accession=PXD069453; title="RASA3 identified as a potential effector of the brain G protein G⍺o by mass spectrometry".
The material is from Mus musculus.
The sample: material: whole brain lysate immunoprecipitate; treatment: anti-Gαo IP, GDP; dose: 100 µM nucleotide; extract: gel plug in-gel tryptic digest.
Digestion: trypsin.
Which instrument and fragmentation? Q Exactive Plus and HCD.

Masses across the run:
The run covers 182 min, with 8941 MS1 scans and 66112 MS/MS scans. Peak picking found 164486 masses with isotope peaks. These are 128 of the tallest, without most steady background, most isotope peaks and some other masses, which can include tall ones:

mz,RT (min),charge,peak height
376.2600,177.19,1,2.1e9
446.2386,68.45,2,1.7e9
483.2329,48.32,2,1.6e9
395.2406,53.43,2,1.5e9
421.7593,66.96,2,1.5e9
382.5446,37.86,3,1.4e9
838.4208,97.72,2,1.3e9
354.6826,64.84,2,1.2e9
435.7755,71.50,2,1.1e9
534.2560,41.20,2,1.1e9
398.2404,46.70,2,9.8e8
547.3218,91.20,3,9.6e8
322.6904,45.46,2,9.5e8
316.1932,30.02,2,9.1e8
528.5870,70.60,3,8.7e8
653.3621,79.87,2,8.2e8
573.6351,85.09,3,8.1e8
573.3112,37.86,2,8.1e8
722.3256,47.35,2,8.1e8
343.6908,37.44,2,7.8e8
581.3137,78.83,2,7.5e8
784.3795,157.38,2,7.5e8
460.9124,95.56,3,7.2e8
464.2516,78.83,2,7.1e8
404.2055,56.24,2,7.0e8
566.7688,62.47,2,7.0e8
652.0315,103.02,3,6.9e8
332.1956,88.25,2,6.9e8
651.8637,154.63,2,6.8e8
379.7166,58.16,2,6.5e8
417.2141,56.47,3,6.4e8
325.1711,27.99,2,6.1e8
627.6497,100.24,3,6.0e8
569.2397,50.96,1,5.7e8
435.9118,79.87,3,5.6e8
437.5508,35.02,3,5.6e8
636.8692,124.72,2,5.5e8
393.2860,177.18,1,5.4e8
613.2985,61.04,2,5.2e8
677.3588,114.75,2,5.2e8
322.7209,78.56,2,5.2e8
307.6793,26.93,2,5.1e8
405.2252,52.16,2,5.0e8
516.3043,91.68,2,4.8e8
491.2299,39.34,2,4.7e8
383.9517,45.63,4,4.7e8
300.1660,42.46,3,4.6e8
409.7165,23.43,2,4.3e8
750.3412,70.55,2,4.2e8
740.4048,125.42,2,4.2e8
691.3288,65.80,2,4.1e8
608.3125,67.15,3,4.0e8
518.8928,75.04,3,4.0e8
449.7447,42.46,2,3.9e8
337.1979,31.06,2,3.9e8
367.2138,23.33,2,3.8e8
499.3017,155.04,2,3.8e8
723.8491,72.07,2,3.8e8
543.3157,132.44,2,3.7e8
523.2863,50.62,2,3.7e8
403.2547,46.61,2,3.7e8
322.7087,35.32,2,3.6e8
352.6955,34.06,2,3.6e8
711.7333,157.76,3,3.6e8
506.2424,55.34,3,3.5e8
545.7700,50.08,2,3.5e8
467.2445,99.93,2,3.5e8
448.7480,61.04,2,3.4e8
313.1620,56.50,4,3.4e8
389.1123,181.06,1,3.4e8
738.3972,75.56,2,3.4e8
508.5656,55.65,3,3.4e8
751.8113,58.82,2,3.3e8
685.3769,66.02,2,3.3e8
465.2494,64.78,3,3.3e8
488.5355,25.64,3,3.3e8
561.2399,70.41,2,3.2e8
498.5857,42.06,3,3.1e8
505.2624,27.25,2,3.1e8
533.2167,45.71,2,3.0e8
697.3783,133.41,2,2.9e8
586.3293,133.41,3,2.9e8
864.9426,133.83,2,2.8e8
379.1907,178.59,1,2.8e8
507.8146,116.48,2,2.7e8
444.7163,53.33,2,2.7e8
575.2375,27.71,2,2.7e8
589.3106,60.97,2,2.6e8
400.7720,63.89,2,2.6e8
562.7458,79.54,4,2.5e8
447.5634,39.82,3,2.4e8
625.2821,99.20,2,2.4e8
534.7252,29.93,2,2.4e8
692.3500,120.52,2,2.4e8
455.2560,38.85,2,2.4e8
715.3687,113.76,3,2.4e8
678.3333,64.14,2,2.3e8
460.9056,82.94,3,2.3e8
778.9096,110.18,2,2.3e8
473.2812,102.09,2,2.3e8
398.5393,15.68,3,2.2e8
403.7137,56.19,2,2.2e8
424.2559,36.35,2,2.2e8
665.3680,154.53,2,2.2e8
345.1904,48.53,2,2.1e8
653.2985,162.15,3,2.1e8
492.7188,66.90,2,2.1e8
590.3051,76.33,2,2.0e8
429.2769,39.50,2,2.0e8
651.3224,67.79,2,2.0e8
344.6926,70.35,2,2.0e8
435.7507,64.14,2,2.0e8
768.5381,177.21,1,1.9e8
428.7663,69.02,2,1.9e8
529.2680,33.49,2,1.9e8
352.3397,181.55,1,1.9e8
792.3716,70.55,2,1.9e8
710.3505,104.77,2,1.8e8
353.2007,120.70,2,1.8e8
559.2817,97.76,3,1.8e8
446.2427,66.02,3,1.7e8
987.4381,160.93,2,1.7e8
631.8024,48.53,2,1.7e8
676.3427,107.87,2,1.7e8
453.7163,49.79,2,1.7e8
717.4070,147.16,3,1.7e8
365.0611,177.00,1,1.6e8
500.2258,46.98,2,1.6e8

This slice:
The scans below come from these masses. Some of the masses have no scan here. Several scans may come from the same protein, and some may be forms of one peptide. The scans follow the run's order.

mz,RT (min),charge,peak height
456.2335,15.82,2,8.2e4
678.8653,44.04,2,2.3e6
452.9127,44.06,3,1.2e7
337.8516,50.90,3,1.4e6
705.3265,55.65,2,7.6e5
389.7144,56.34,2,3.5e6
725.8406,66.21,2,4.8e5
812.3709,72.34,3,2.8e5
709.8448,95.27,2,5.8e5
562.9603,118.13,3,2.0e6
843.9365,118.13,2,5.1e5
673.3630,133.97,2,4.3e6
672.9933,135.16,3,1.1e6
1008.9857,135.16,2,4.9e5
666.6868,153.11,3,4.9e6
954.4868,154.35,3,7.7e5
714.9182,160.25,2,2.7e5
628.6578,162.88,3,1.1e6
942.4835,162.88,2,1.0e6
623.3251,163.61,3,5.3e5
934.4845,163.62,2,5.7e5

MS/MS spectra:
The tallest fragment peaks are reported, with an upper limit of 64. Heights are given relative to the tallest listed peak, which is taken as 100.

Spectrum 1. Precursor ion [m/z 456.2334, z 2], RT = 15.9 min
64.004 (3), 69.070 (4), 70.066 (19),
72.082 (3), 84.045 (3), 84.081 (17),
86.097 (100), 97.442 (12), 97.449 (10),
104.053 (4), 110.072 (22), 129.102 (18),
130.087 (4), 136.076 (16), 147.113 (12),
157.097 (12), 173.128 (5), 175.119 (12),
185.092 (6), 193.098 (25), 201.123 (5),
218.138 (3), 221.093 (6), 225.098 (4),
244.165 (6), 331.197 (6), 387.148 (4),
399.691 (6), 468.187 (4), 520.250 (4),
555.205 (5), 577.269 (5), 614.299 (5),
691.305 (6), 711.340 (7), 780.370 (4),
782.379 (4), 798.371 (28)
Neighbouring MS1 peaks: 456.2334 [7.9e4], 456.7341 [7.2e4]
Possible peptides:
* ISNEHSPK	near certain, 98%
Source protein: Disks large-associated protein 1 (Dlgap1, Q9D415)
Assigned peaks: imm. P 70.066; imm. E-18 84.045; imm. K-17 84.081; imm. L/I 86.097; imm. H 110.072; y1-18 129.102; y1-17 130.087; y1 147.113; int. SP-28 157.097; a2 173.128; int. SP 185.092; b2 201.123; int. HS 225.098; y2 244.165; y3 331.197; y7^2+ 399.691; int. SNEH 468.187; y6 711.340; y7-18 780.370; y7 798.371

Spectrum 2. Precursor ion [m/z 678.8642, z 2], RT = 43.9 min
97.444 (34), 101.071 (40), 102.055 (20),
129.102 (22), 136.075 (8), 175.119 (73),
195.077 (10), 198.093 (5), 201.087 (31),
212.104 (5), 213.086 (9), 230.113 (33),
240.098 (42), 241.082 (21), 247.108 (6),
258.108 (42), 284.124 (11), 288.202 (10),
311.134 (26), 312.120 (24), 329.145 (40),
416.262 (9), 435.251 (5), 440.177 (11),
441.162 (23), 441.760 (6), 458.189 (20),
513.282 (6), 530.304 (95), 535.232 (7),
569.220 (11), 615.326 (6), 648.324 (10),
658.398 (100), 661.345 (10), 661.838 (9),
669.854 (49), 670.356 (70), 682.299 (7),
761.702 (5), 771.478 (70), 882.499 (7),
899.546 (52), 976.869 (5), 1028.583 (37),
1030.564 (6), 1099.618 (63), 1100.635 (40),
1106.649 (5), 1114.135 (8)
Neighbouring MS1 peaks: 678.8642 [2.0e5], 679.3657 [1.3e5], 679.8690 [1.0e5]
Possible peptides:
* QEAEQLKNQIR	near certain, 99%
Source protein: Guanine nucleotide-binding protein G(I)/G(S)/G(T) subunit beta-1 (Gnb1, P62874)
Assigned peaks: a1 101.071; imm. E 102.055; y1 175.119; int. EA 201.087; a2 230.113; b2-18 240.098; b2-17 241.082; b2 258.108; y2 288.202; b3-18 311.134; b3-17 312.120; b3 329.145; y3 416.262; b4-18 440.177; b4-17 441.162; y7-17^2+ 441.760; b4 458.189; y4-17 513.282; y4 530.304; b5-17 569.220; y5 658.398; precursor-18^2+ 669.854; precursor-17^2+ 670.356; b6-17 682.299; y6 771.478; y7 899.546; y8 1028.583; y9 1099.618

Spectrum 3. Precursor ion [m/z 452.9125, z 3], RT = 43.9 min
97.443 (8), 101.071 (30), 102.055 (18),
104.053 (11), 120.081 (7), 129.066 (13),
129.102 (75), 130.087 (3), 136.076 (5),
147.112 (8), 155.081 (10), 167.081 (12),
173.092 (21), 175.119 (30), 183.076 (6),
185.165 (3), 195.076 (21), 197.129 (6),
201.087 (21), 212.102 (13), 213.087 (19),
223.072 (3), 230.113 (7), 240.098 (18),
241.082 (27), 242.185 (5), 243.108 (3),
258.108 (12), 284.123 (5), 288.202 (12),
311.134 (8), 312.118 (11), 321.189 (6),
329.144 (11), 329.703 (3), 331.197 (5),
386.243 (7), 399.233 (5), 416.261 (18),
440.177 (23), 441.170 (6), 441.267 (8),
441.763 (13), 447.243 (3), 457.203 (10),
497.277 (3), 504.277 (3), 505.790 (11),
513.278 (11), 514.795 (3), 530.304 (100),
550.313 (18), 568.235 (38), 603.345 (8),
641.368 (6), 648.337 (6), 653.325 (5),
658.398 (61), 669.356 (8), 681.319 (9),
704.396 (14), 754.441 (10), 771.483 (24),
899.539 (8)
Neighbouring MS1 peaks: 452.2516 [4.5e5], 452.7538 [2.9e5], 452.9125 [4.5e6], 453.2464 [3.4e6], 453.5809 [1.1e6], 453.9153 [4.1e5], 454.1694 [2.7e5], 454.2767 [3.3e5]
Same neutral mass as scan 2, at another charge and at about the same time. The peaks in common include that scan's b3, y1, y2, y3, y4, y5, y6 and y7.
Possible peptides:
* QEAEQLKNQIR	near certain, 99%
Source protein: Guanine nucleotide-binding protein G(I)/G(S)/G(T) subunit beta-1 (Gnb1, P62874)
Assigned peaks: a1 101.071; imm. E 102.055; int. EA-28 173.092; y1 175.119; int. EA-18 183.076; int. EA 201.087; a2 230.113; b2-18 240.098; b2-17 241.082; int. LK 242.185; int. NQ 243.108; b2 258.108; y2 288.202; b3-18 311.134; b3-17 312.118; y5-17^2+ 321.189; b3 329.144; y5^2+ 329.703; y6^2+ 386.243; y3-17 399.233; y3 416.261; b4-18 440.177; y7-17^2+ 441.763; y8-18^2+ 505.790; y4-17 513.278; y8^2+ 514.795; y4 530.304; y9^2+ 550.313; b5-18 568.235; y5-17 641.368; y5 658.398; b6-18 681.319; y6 771.483; y7 899.539

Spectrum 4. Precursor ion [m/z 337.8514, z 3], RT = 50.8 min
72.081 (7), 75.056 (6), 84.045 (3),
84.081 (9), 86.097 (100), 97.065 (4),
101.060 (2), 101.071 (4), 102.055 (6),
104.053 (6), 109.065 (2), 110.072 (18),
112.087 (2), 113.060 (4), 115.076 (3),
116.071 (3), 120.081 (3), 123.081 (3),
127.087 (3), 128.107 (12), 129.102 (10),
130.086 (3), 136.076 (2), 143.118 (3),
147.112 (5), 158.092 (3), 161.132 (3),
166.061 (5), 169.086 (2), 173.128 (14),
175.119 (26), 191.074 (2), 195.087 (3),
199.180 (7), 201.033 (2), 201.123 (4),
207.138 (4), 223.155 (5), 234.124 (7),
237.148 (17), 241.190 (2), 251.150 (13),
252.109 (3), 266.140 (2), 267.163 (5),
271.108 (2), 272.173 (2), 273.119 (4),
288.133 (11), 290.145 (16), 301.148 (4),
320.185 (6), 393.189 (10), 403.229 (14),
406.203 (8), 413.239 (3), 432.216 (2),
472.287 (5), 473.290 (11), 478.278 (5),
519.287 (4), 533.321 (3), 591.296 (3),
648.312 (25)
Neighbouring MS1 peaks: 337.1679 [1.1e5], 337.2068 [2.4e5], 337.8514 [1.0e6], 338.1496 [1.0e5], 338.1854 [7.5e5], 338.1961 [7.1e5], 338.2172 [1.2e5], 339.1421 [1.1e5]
Possible peptides:
* ILHGGMIDR	near certain, 99%
Source protein: Protein PALS2 (Pals2, Q9JLB0)
Assigned peaks: imm. L/I 86.097; imm. M 104.053; imm. H 110.072; imm. R-17 112.087; y1-17 158.092; y1 175.119; int. HG 195.087; a2 199.180; int. LH-28 223.155; int. LH 251.150; int. HGG 252.109; y2-17 273.119; y2 290.145; y7^2+ 393.189; y3 403.229; b5 478.278; y5 591.296; y6 648.312

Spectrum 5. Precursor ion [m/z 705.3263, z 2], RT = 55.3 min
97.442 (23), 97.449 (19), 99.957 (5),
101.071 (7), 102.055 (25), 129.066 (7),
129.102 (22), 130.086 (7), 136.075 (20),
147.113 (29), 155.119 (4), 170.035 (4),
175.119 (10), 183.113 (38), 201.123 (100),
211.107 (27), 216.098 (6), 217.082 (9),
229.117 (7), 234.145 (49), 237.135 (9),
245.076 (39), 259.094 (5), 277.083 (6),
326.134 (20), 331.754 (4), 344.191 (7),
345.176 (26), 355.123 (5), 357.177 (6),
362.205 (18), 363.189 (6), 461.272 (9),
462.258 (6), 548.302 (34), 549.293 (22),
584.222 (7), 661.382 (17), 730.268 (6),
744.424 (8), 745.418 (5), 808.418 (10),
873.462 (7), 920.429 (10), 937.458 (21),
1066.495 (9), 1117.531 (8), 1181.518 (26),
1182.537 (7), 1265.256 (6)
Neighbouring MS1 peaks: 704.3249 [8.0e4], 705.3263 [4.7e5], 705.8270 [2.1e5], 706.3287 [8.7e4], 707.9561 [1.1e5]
Possible peptides:
* EVDEQ[Deamidated]M[Oxidation]LSVQSK	near certain, 99%
Source protein: Tubulin beta-4A chain (Tubb4a, Q9D6F9)
Assigned peaks: imm. Q 101.071; a1 102.055; y1-18 129.102; y1-17 130.086; y1 147.113; a2 201.123; b2-18 211.107; int. QS 216.098; int. DE-28 217.082; b2 229.117; y2 234.145; int. DE 245.076; int. Q[Deamidated]M[Oxidation] 277.083; b3-18 326.134; y3-18 344.191; y3-17 345.176; y3 362.205; y4 461.272; y5 548.302; b5-18 584.222; y6 661.382; y7-64 744.424; y7 808.418; y8-64 873.462; y8-17 920.429; y8 937.458; y9 1066.495; y10-64 1117.531; y10 1181.518

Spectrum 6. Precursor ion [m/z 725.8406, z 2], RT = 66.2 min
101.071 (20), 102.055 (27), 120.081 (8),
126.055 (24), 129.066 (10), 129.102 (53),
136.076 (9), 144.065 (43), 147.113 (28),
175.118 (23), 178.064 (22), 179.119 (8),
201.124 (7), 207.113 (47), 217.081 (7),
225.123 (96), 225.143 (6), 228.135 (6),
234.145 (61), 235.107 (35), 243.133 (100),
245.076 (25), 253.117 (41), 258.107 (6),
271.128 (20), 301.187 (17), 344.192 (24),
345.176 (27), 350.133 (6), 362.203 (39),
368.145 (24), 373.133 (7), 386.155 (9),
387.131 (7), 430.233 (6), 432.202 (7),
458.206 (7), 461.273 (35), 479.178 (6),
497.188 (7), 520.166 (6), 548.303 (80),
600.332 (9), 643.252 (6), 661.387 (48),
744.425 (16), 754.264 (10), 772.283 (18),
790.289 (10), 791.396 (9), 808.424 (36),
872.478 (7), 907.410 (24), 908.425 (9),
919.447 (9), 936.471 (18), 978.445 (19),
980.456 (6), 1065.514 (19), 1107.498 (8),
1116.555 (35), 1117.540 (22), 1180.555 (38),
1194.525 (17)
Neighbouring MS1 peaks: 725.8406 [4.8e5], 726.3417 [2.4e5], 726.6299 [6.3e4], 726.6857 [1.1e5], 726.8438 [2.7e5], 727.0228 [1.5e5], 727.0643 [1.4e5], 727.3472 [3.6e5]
Possible peptides: unknown

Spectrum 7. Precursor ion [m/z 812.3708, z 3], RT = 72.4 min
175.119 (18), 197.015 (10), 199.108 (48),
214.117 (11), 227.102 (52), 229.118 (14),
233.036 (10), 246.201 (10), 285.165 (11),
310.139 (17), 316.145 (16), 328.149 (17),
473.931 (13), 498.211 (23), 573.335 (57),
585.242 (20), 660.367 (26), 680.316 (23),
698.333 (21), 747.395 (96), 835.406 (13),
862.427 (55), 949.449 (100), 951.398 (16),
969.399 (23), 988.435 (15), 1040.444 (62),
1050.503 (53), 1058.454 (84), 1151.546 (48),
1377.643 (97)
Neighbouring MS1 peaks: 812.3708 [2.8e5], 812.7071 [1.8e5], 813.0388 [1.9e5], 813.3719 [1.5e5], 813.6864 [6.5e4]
Possible peptides:
* HTGMASIDSSAPETTSDSSPTLSR	near certain, 99%
Source protein: Zinc finger SWIM domain-containing protein 8 (Zswim8, Q3UHH1)
Assigned peaks: y1 175.119; int. PT 199.108; int. PE 227.102; int. ID 229.118; int. PET-18 310.139; int. PET 328.149; b5 498.211; y5 573.335; b6 585.242; y6 660.367; b7-18 680.316; b7 698.333; y7 747.395; y8 862.427; y9 949.449; b10-18 969.399; b11-18 1040.444; y10 1050.503; b11 1058.454; y11 1151.546; y13 1377.643

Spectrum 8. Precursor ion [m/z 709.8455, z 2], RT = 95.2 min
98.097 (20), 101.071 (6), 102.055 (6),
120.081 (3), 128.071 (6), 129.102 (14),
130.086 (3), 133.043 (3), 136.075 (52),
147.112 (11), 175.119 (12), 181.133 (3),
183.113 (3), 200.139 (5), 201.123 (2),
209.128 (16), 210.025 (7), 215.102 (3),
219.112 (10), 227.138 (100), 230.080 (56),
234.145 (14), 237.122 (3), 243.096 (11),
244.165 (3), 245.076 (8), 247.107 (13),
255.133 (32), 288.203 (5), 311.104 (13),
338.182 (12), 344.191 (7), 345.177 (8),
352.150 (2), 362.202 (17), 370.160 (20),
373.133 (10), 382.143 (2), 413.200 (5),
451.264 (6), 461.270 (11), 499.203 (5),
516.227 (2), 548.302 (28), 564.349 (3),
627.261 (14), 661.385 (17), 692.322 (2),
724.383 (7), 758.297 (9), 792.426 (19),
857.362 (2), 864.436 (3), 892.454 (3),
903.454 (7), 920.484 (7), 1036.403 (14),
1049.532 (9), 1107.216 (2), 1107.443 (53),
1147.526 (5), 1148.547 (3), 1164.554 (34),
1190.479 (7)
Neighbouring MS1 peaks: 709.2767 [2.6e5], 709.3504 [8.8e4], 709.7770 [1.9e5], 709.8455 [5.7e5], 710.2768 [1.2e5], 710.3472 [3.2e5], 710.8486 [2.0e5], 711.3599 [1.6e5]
Compared with scan 5, this peptide measures about 9.04 Da heavier. The peaks in common include scan 5's y1, y2, y3, y4, y5 and y6.
Possible peptides:
* [Delta:H(2)C(2)]-EVDEQMLSVQSK	very likely, 90%
Source protein: Tubulin beta-4A chain (Tubb4a, Q9D6F9)
Assigned peaks: imm. Q 101.071; imm. E 102.055; a1 128.071; y1-18 129.102; y1-17 130.086; y1 147.112; int. LS-18 183.113; int. LS 201.123; int. VD 215.102; a2 227.138; y2 234.145; b2-18 237.122; int. DE 245.076; b2 255.133; y3-18 344.191; y3-17 345.177; b3-18 352.150; y3 362.202; b3 370.160; int. DEQ 373.133; y4 461.270; b4 499.203; y5 548.302; b5 627.261; y6 661.385; b6 758.297; y7 792.426; y8-17 903.454; y8 920.484; y9 1049.532; y10-17 1147.526; y10 1164.554

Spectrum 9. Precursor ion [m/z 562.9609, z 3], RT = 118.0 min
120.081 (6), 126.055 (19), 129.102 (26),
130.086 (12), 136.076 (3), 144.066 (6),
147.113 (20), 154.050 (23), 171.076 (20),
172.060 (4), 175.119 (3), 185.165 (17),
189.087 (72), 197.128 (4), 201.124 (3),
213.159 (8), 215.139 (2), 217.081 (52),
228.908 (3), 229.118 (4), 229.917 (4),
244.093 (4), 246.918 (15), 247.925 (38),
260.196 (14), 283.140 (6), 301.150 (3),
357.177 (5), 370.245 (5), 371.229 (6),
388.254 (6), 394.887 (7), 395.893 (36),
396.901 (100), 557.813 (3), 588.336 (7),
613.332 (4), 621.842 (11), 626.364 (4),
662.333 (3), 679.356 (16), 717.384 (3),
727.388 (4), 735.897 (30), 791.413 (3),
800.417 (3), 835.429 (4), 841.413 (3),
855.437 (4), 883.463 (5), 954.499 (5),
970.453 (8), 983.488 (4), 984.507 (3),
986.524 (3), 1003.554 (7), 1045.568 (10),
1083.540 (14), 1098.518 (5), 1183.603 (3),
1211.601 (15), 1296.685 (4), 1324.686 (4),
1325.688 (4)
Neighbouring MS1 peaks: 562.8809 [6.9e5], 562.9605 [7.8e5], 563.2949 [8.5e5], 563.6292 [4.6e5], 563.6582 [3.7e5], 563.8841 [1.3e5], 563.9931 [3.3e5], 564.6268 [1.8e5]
Possible peptides:
* SELDQLRQEAEQLK	near certain, 99%
Source protein: Guanine nucleotide-binding protein G(I)/G(S)/G(T) subunit beta-1 (Gnb1, P62874)
Assigned peaks: y1-18 129.102; y1-17 130.086; y1 147.113; a2 189.087; b2 217.081; y2 260.196; int. LDQ 357.177; y3-18 370.245; y3-17 371.229; y3 388.254; y9^2+ 557.813; y5 588.336; y10-17^2+ 613.332; y10^2+ 621.842; y11^2+ 679.356; y12-17^2+ 727.388; y12^2+ 735.897; y13-18^2+ 791.413; y13^2+ 800.417; y8-17 984.507

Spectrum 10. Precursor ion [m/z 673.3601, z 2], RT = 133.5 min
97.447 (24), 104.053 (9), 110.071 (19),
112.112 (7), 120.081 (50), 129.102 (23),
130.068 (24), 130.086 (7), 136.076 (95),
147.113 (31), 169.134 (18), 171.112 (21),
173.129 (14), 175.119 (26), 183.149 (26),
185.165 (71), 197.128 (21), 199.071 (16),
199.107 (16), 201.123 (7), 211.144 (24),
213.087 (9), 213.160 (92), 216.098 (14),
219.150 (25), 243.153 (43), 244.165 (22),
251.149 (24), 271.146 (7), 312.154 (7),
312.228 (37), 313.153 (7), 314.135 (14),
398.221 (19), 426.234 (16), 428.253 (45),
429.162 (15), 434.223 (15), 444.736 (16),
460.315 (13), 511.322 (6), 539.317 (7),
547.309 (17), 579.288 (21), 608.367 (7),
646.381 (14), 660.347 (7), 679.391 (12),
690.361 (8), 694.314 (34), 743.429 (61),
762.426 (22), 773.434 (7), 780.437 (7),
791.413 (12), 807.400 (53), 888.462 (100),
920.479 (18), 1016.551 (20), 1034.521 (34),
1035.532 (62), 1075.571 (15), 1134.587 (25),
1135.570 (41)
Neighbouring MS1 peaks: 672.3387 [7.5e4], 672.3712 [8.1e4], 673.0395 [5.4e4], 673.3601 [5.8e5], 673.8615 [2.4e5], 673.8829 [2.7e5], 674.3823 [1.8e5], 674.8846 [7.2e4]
Possible peptides:
* LPTNLLDQFER	near certain, 99%
Source protein: Disks large-associated protein 1 (Dlgap1, Q9D415)
Assigned peaks: imm. F 120.081; y1 175.119; a2 183.149; b2 211.144; b4 426.234; a5 511.322; b5 539.317; y4 579.288; y5 694.314; y6 807.400; y7 920.479; y8 1034.521; y9 1135.570
Likely interfering peptide: LVVFPTDDISLK, charge 2, m/z 673.88; its peaks: y1 147.113; b2 213.160; b3 312.228; y4 460.315; y6 690.361; y7 791.413; y8 888.462; y9 1035.532

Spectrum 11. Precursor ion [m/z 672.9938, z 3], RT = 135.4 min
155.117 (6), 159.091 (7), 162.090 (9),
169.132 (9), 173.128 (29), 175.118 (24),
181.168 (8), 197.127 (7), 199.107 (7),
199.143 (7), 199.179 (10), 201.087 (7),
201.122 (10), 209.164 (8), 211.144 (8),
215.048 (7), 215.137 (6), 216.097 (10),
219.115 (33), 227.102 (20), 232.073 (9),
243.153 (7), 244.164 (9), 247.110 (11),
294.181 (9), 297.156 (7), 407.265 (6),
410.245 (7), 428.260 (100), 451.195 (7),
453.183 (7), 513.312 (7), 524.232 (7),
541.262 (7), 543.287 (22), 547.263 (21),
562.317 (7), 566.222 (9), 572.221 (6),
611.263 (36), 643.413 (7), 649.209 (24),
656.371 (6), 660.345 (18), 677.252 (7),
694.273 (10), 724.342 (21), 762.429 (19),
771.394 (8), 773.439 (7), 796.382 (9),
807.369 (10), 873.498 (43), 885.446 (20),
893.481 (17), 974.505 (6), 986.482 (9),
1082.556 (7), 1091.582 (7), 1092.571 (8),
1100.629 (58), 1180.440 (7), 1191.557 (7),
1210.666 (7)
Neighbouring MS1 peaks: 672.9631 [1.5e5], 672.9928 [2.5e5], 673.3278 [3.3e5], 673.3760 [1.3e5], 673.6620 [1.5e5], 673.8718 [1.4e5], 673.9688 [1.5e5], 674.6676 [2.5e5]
Possible peptides:
* AC[Carbamidomethyl]ADATLSQITNN[Deamidated]IDPVGR	very likely, 85%
* AC[Carbamidomethyl]ADATLSQITN[Deamidated]NIDPVGR	long shot, 5%
Same sequence; the site is what is uncertain.
Source protein: Guanine nucleotide-binding protein G(I)/G(S)/G(T) subunit beta-1 (Gnb1, P62874)
Assigned peaks, taking the likeliest candidate: y1 175.118; b2 232.073; y4 428.260; y5 543.287; b6-18 572.221; y6 656.371; y7 771.394; y8 885.446; y9 986.482; y10-17 1082.556

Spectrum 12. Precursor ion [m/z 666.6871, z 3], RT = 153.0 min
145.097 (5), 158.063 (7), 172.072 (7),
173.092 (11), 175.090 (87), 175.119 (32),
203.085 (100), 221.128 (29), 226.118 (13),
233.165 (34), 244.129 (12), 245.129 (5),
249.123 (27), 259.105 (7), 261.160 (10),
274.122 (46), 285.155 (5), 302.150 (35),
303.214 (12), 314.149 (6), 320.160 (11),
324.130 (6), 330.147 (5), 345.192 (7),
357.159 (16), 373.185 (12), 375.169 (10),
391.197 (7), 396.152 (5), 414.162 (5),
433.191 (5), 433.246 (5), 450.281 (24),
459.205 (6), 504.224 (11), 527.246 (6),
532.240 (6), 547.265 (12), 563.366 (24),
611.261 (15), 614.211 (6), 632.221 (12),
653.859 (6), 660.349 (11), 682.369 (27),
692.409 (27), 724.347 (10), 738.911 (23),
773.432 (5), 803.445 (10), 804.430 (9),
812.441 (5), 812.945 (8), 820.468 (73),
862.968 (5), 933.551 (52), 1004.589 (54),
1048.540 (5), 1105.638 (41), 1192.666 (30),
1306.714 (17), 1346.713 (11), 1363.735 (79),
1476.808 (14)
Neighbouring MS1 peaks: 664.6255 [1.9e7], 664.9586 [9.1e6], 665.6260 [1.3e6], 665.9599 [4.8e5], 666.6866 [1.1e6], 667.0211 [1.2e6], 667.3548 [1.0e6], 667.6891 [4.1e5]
Possible peptides:
* MAATFIGNSTAIQELFKR	near certain, 99%
Source protein: Tubulin beta-4A chain (Tubb4a, Q9D6F9)
Assigned peaks: int. AT-28 145.097; int. GN 172.072; int. AT 173.092; a2 175.090; y1 175.119; b2 203.085; int. TF-28 221.128; int. AAT-18 226.118; int. FI-28 233.165; int. AAT 244.129; int. TF 249.123; int. GNS 259.105; int. FI 261.160; b3 274.122; int. IGN 285.155; int. ATF-18 302.150; y2 303.214; int. ATF 320.160; b4-18 357.159; b4 375.169; int. AATF 391.197; int. ATFI 433.246; y3 450.281; b5-18 504.224; y4 563.366; y11^2+ 653.859; y12^2+ 682.369; y5 692.409; y13^2+ 738.911; y6-17 803.445; y14^2+ 812.441; y14^2+ M+1 812.945; y6 820.468; y15^2+ 862.968; y7 933.551; y8 1004.589; y9 1105.638; y10 1192.666; y11 1306.714; y12-17 1346.713; y12 1363.735; y13 1476.808

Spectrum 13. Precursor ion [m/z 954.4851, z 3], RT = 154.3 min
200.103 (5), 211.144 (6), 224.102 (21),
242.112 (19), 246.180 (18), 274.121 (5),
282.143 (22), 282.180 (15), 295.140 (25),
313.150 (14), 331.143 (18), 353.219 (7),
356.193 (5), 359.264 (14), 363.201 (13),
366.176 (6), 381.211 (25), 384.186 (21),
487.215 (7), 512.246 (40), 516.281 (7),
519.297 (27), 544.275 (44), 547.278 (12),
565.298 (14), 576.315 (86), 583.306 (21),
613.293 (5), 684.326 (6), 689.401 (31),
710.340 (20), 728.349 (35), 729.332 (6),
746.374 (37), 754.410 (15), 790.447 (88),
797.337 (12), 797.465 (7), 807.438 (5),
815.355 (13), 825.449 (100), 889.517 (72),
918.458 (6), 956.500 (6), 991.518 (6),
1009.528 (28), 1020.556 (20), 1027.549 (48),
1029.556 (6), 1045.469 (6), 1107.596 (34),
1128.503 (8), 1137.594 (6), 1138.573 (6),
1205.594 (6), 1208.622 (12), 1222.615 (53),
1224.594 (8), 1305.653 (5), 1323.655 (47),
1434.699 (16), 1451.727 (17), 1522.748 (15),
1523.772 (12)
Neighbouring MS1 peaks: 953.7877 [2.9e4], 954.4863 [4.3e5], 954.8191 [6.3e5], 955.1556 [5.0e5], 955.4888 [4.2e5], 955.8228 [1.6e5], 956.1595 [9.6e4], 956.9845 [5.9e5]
Possible peptides:
* TTPPSVYPLAPGSAAQTN[Deamidated]SMVTLGC[Carbamidomethyl]LVK	near certain, 99%
Source protein: Ig gamma-1 chain C region, membrane-bound form (Ighg1, P01869)
Assigned peaks: int. AQ 200.103; int. PL 211.144; int. PGS-18 224.102; int. PGS 242.112; y2 246.180; int. C[Carbamidomethyl]L 274.121; b3-18 282.143; int. PLA 282.180; int. APGS 313.150; int. LGC[Carbamidomethyl] 331.143; y3 359.264; int. PPSV 381.211; int. PGSAA 384.186; int. PGSAAQ 512.246; y4 519.297; int. PPSVY 544.275; b6-18 565.298; y5 576.315; b6 583.306; y6 689.401; b7-18 728.349; b7 746.374; y7 790.447; y8 889.517; b9 956.500; b10-18 1009.528; y9 1020.556; b10 1027.549; y10 1107.596; y11-17 1205.594; y11 1222.615; y24-17^2+ 1224.594; y12-18 1305.653; y12 1323.655; y13-17 1434.699; y13 1451.727; y14 1522.748

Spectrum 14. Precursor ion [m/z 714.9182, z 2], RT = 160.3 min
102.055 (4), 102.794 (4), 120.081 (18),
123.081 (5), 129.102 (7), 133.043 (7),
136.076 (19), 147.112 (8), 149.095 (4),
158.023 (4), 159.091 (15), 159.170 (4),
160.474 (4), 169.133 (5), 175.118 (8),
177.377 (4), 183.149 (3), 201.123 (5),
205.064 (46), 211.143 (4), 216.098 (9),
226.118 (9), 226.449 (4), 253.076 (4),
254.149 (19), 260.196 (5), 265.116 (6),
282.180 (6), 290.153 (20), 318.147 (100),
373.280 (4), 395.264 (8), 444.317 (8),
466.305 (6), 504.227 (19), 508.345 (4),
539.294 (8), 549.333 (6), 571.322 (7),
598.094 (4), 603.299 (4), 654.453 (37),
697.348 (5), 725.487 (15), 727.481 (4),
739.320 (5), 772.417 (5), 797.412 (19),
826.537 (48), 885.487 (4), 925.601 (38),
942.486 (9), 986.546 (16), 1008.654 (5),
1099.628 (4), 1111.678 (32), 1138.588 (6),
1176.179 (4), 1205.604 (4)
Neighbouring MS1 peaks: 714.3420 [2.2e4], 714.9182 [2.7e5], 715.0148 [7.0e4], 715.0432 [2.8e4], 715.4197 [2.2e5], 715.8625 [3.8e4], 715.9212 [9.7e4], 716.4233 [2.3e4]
Possible peptides:
* M[Oxidation]GLWVTAPIALLK	near certain, 99%
Source protein: CDP-diacylglycerol--inositol 3-phosphatidyltransferase (Cdipt, Q8VDP6)
Assigned peaks: y1-18 129.102; y1 147.112; imm. W 159.091; int. PI-28 183.149; int. VT 201.123; b2 205.064; int. PI 211.143; b3-64 254.149; y2 260.196; int. API 282.180; a3 290.153; b3 318.147; y3 373.280; int. PIAL 395.264; y4 444.317; b4 504.227; int. PIALL 508.345; b5-64 539.294; b5 603.299; y6 654.453; y7 725.487; y8 826.537; y9 925.601; y10 1111.678

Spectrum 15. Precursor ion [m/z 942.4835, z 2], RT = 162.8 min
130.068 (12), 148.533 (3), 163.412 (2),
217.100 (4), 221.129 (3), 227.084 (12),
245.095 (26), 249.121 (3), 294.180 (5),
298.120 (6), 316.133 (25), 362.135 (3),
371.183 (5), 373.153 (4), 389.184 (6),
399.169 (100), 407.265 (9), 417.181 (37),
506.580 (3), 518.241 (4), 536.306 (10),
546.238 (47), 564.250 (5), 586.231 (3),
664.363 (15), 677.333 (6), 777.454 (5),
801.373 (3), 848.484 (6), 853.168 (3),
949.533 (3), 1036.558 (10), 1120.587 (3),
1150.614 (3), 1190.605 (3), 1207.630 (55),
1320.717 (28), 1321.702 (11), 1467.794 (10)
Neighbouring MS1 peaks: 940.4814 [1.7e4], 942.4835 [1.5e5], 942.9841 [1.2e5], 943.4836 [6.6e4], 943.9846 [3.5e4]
Possible peptides:
* [Acetyl]-MAATFIGNSTAIQELFK	very likely, 90%
Source protein: Tubulin beta-4A chain (Tubb4a, Q9D6F9)
Assigned peaks: a2 217.100; int. TF-28 221.129; b2-18 227.084; b2 245.095; int. TF 249.121; y2 294.180; b3-18 298.120; b3 316.133; a4 389.184; b4-18 399.169; y3 407.265; b4 417.181; y4 536.306; b5-18 546.238; b5 564.250; y5 664.363; b6 677.333; y6 777.454; y7 848.484; y8 949.533; y9 1036.558; y10 1150.614; y11-17 1190.605; y11 1207.630; y12 1320.717; y13 1467.794

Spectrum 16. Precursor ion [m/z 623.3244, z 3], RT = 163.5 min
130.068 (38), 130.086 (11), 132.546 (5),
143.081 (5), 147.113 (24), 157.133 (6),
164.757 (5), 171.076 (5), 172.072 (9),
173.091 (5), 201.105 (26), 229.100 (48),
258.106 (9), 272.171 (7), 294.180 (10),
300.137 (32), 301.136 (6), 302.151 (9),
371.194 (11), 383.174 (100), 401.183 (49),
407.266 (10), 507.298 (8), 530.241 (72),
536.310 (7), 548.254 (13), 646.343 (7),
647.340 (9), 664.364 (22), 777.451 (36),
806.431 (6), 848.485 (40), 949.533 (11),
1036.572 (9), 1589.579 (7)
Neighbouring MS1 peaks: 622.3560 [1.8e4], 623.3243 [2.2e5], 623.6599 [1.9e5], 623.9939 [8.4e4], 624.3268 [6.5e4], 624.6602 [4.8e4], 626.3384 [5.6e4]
Relative to scan 15, the neutral mass is about 16.00 Da lighter. Recurring here: that scan's y2, y3, y4, y5, y6, y7, y8 and y9. Moved by the same mass: scan 15's b2 to 229.100, b3 to 300.137, b4 to 401.183, b5 to 548.254.
Possible peptides:
* [Delta:H(2)C(2)]-MAATFIGNSTAIQELFK	very likely, 90%
Source protein: Tubulin beta-4A chain (Tubb4a, Q9D6F9)
Assigned peaks: a1 130.068; y1-17 130.086; int. AA 143.081; y1 147.113; int. GN 172.072; int. AT 173.091; a2 201.105; b2 229.100; int. QE 258.106; y2 294.180; b3 300.137; int. IQE 371.194; b4-18 383.174; b4 401.183; y3 407.266; b5-18 530.241; y4 536.310; b5 548.254; y5-17 647.340; y5 664.364; y6 777.451; y7 848.485; y8 949.533; y9 1036.572

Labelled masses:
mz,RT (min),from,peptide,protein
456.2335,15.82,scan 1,ISNEHSPK,Dlgap1
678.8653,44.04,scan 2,QEAEQLKNQIR,Gnb1
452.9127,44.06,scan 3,QEAEQLKNQIR,Gnb1
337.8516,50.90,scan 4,ILHGGMIDR,Pals2
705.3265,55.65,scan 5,EVDEQ[Deamidated]M[Oxidation]LSVQSK,Tubb4a
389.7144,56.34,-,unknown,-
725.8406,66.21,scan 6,unknown,-
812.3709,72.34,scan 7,HTGMASIDSSAPETTSDSSPTLSR,Zswim8
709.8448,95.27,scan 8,[Delta:H(2)C(2)]-EVDEQMLSVQSK,Tubb4a
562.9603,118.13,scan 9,SELDQLRQEAEQLK,Gnb1
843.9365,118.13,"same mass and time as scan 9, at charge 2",SELDQLRQEAEQLK,Gnb1
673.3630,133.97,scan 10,LPTNLLDQFER,Dlgap1
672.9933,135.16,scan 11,AC[Carbamidomethyl]ADATLSQITNN[Deamidated]IDPVGR (site uncertain),Gnb1
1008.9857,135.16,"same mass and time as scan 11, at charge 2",AC[Carbamidomethyl]ADATLSQITNN[Deamidated]IDPVGR (site uncertain),Gnb1
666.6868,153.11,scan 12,MAATFIGNSTAIQELFKR,Tubb4a
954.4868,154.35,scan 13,TTPPSVYPLAPGSAAQTN[Deamidated]SMVTLGC[Carbamidomethyl]LVK,Ighg1
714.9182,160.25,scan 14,M[Oxidation]GLWVTAPIALLK,Cdipt
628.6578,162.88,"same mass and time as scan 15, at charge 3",[Acetyl]-MAATFIGNSTAIQELFK,Tubb4a
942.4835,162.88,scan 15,[Acetyl]-MAATFIGNSTAIQELFK,Tubb4a
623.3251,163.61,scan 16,[Delta:H(2)C(2)]-MAATFIGNSTAIQELFK,Tubb4a
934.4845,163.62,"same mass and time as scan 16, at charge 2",[Delta:H(2)C(2)]-MAATFIGNSTAIQELFK,Tubb4a

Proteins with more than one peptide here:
- Scans 1 and 10: 2 peptides of Disks large-associated protein 1 (Dlgap1, Q9D415). These scans cover residues 99-109 and 398-405 of its 992 residues.
- Scans 2, 3, 9 and 11: 3 peptides of Guanine nucleotide-binding protein G(I)/G(S)/G(T) subunit beta-1 (Gnb1, P62874). These scans cover residues 2-19 and 24-42 of its 340 residues.
- Scans 5, 8, 12, 15 and 16: 3 peptides of Tubulin beta-4A chain (Tubb4a, Q9D6F9). These scans cover residues 325-336 and 363-380 of its 444 residues.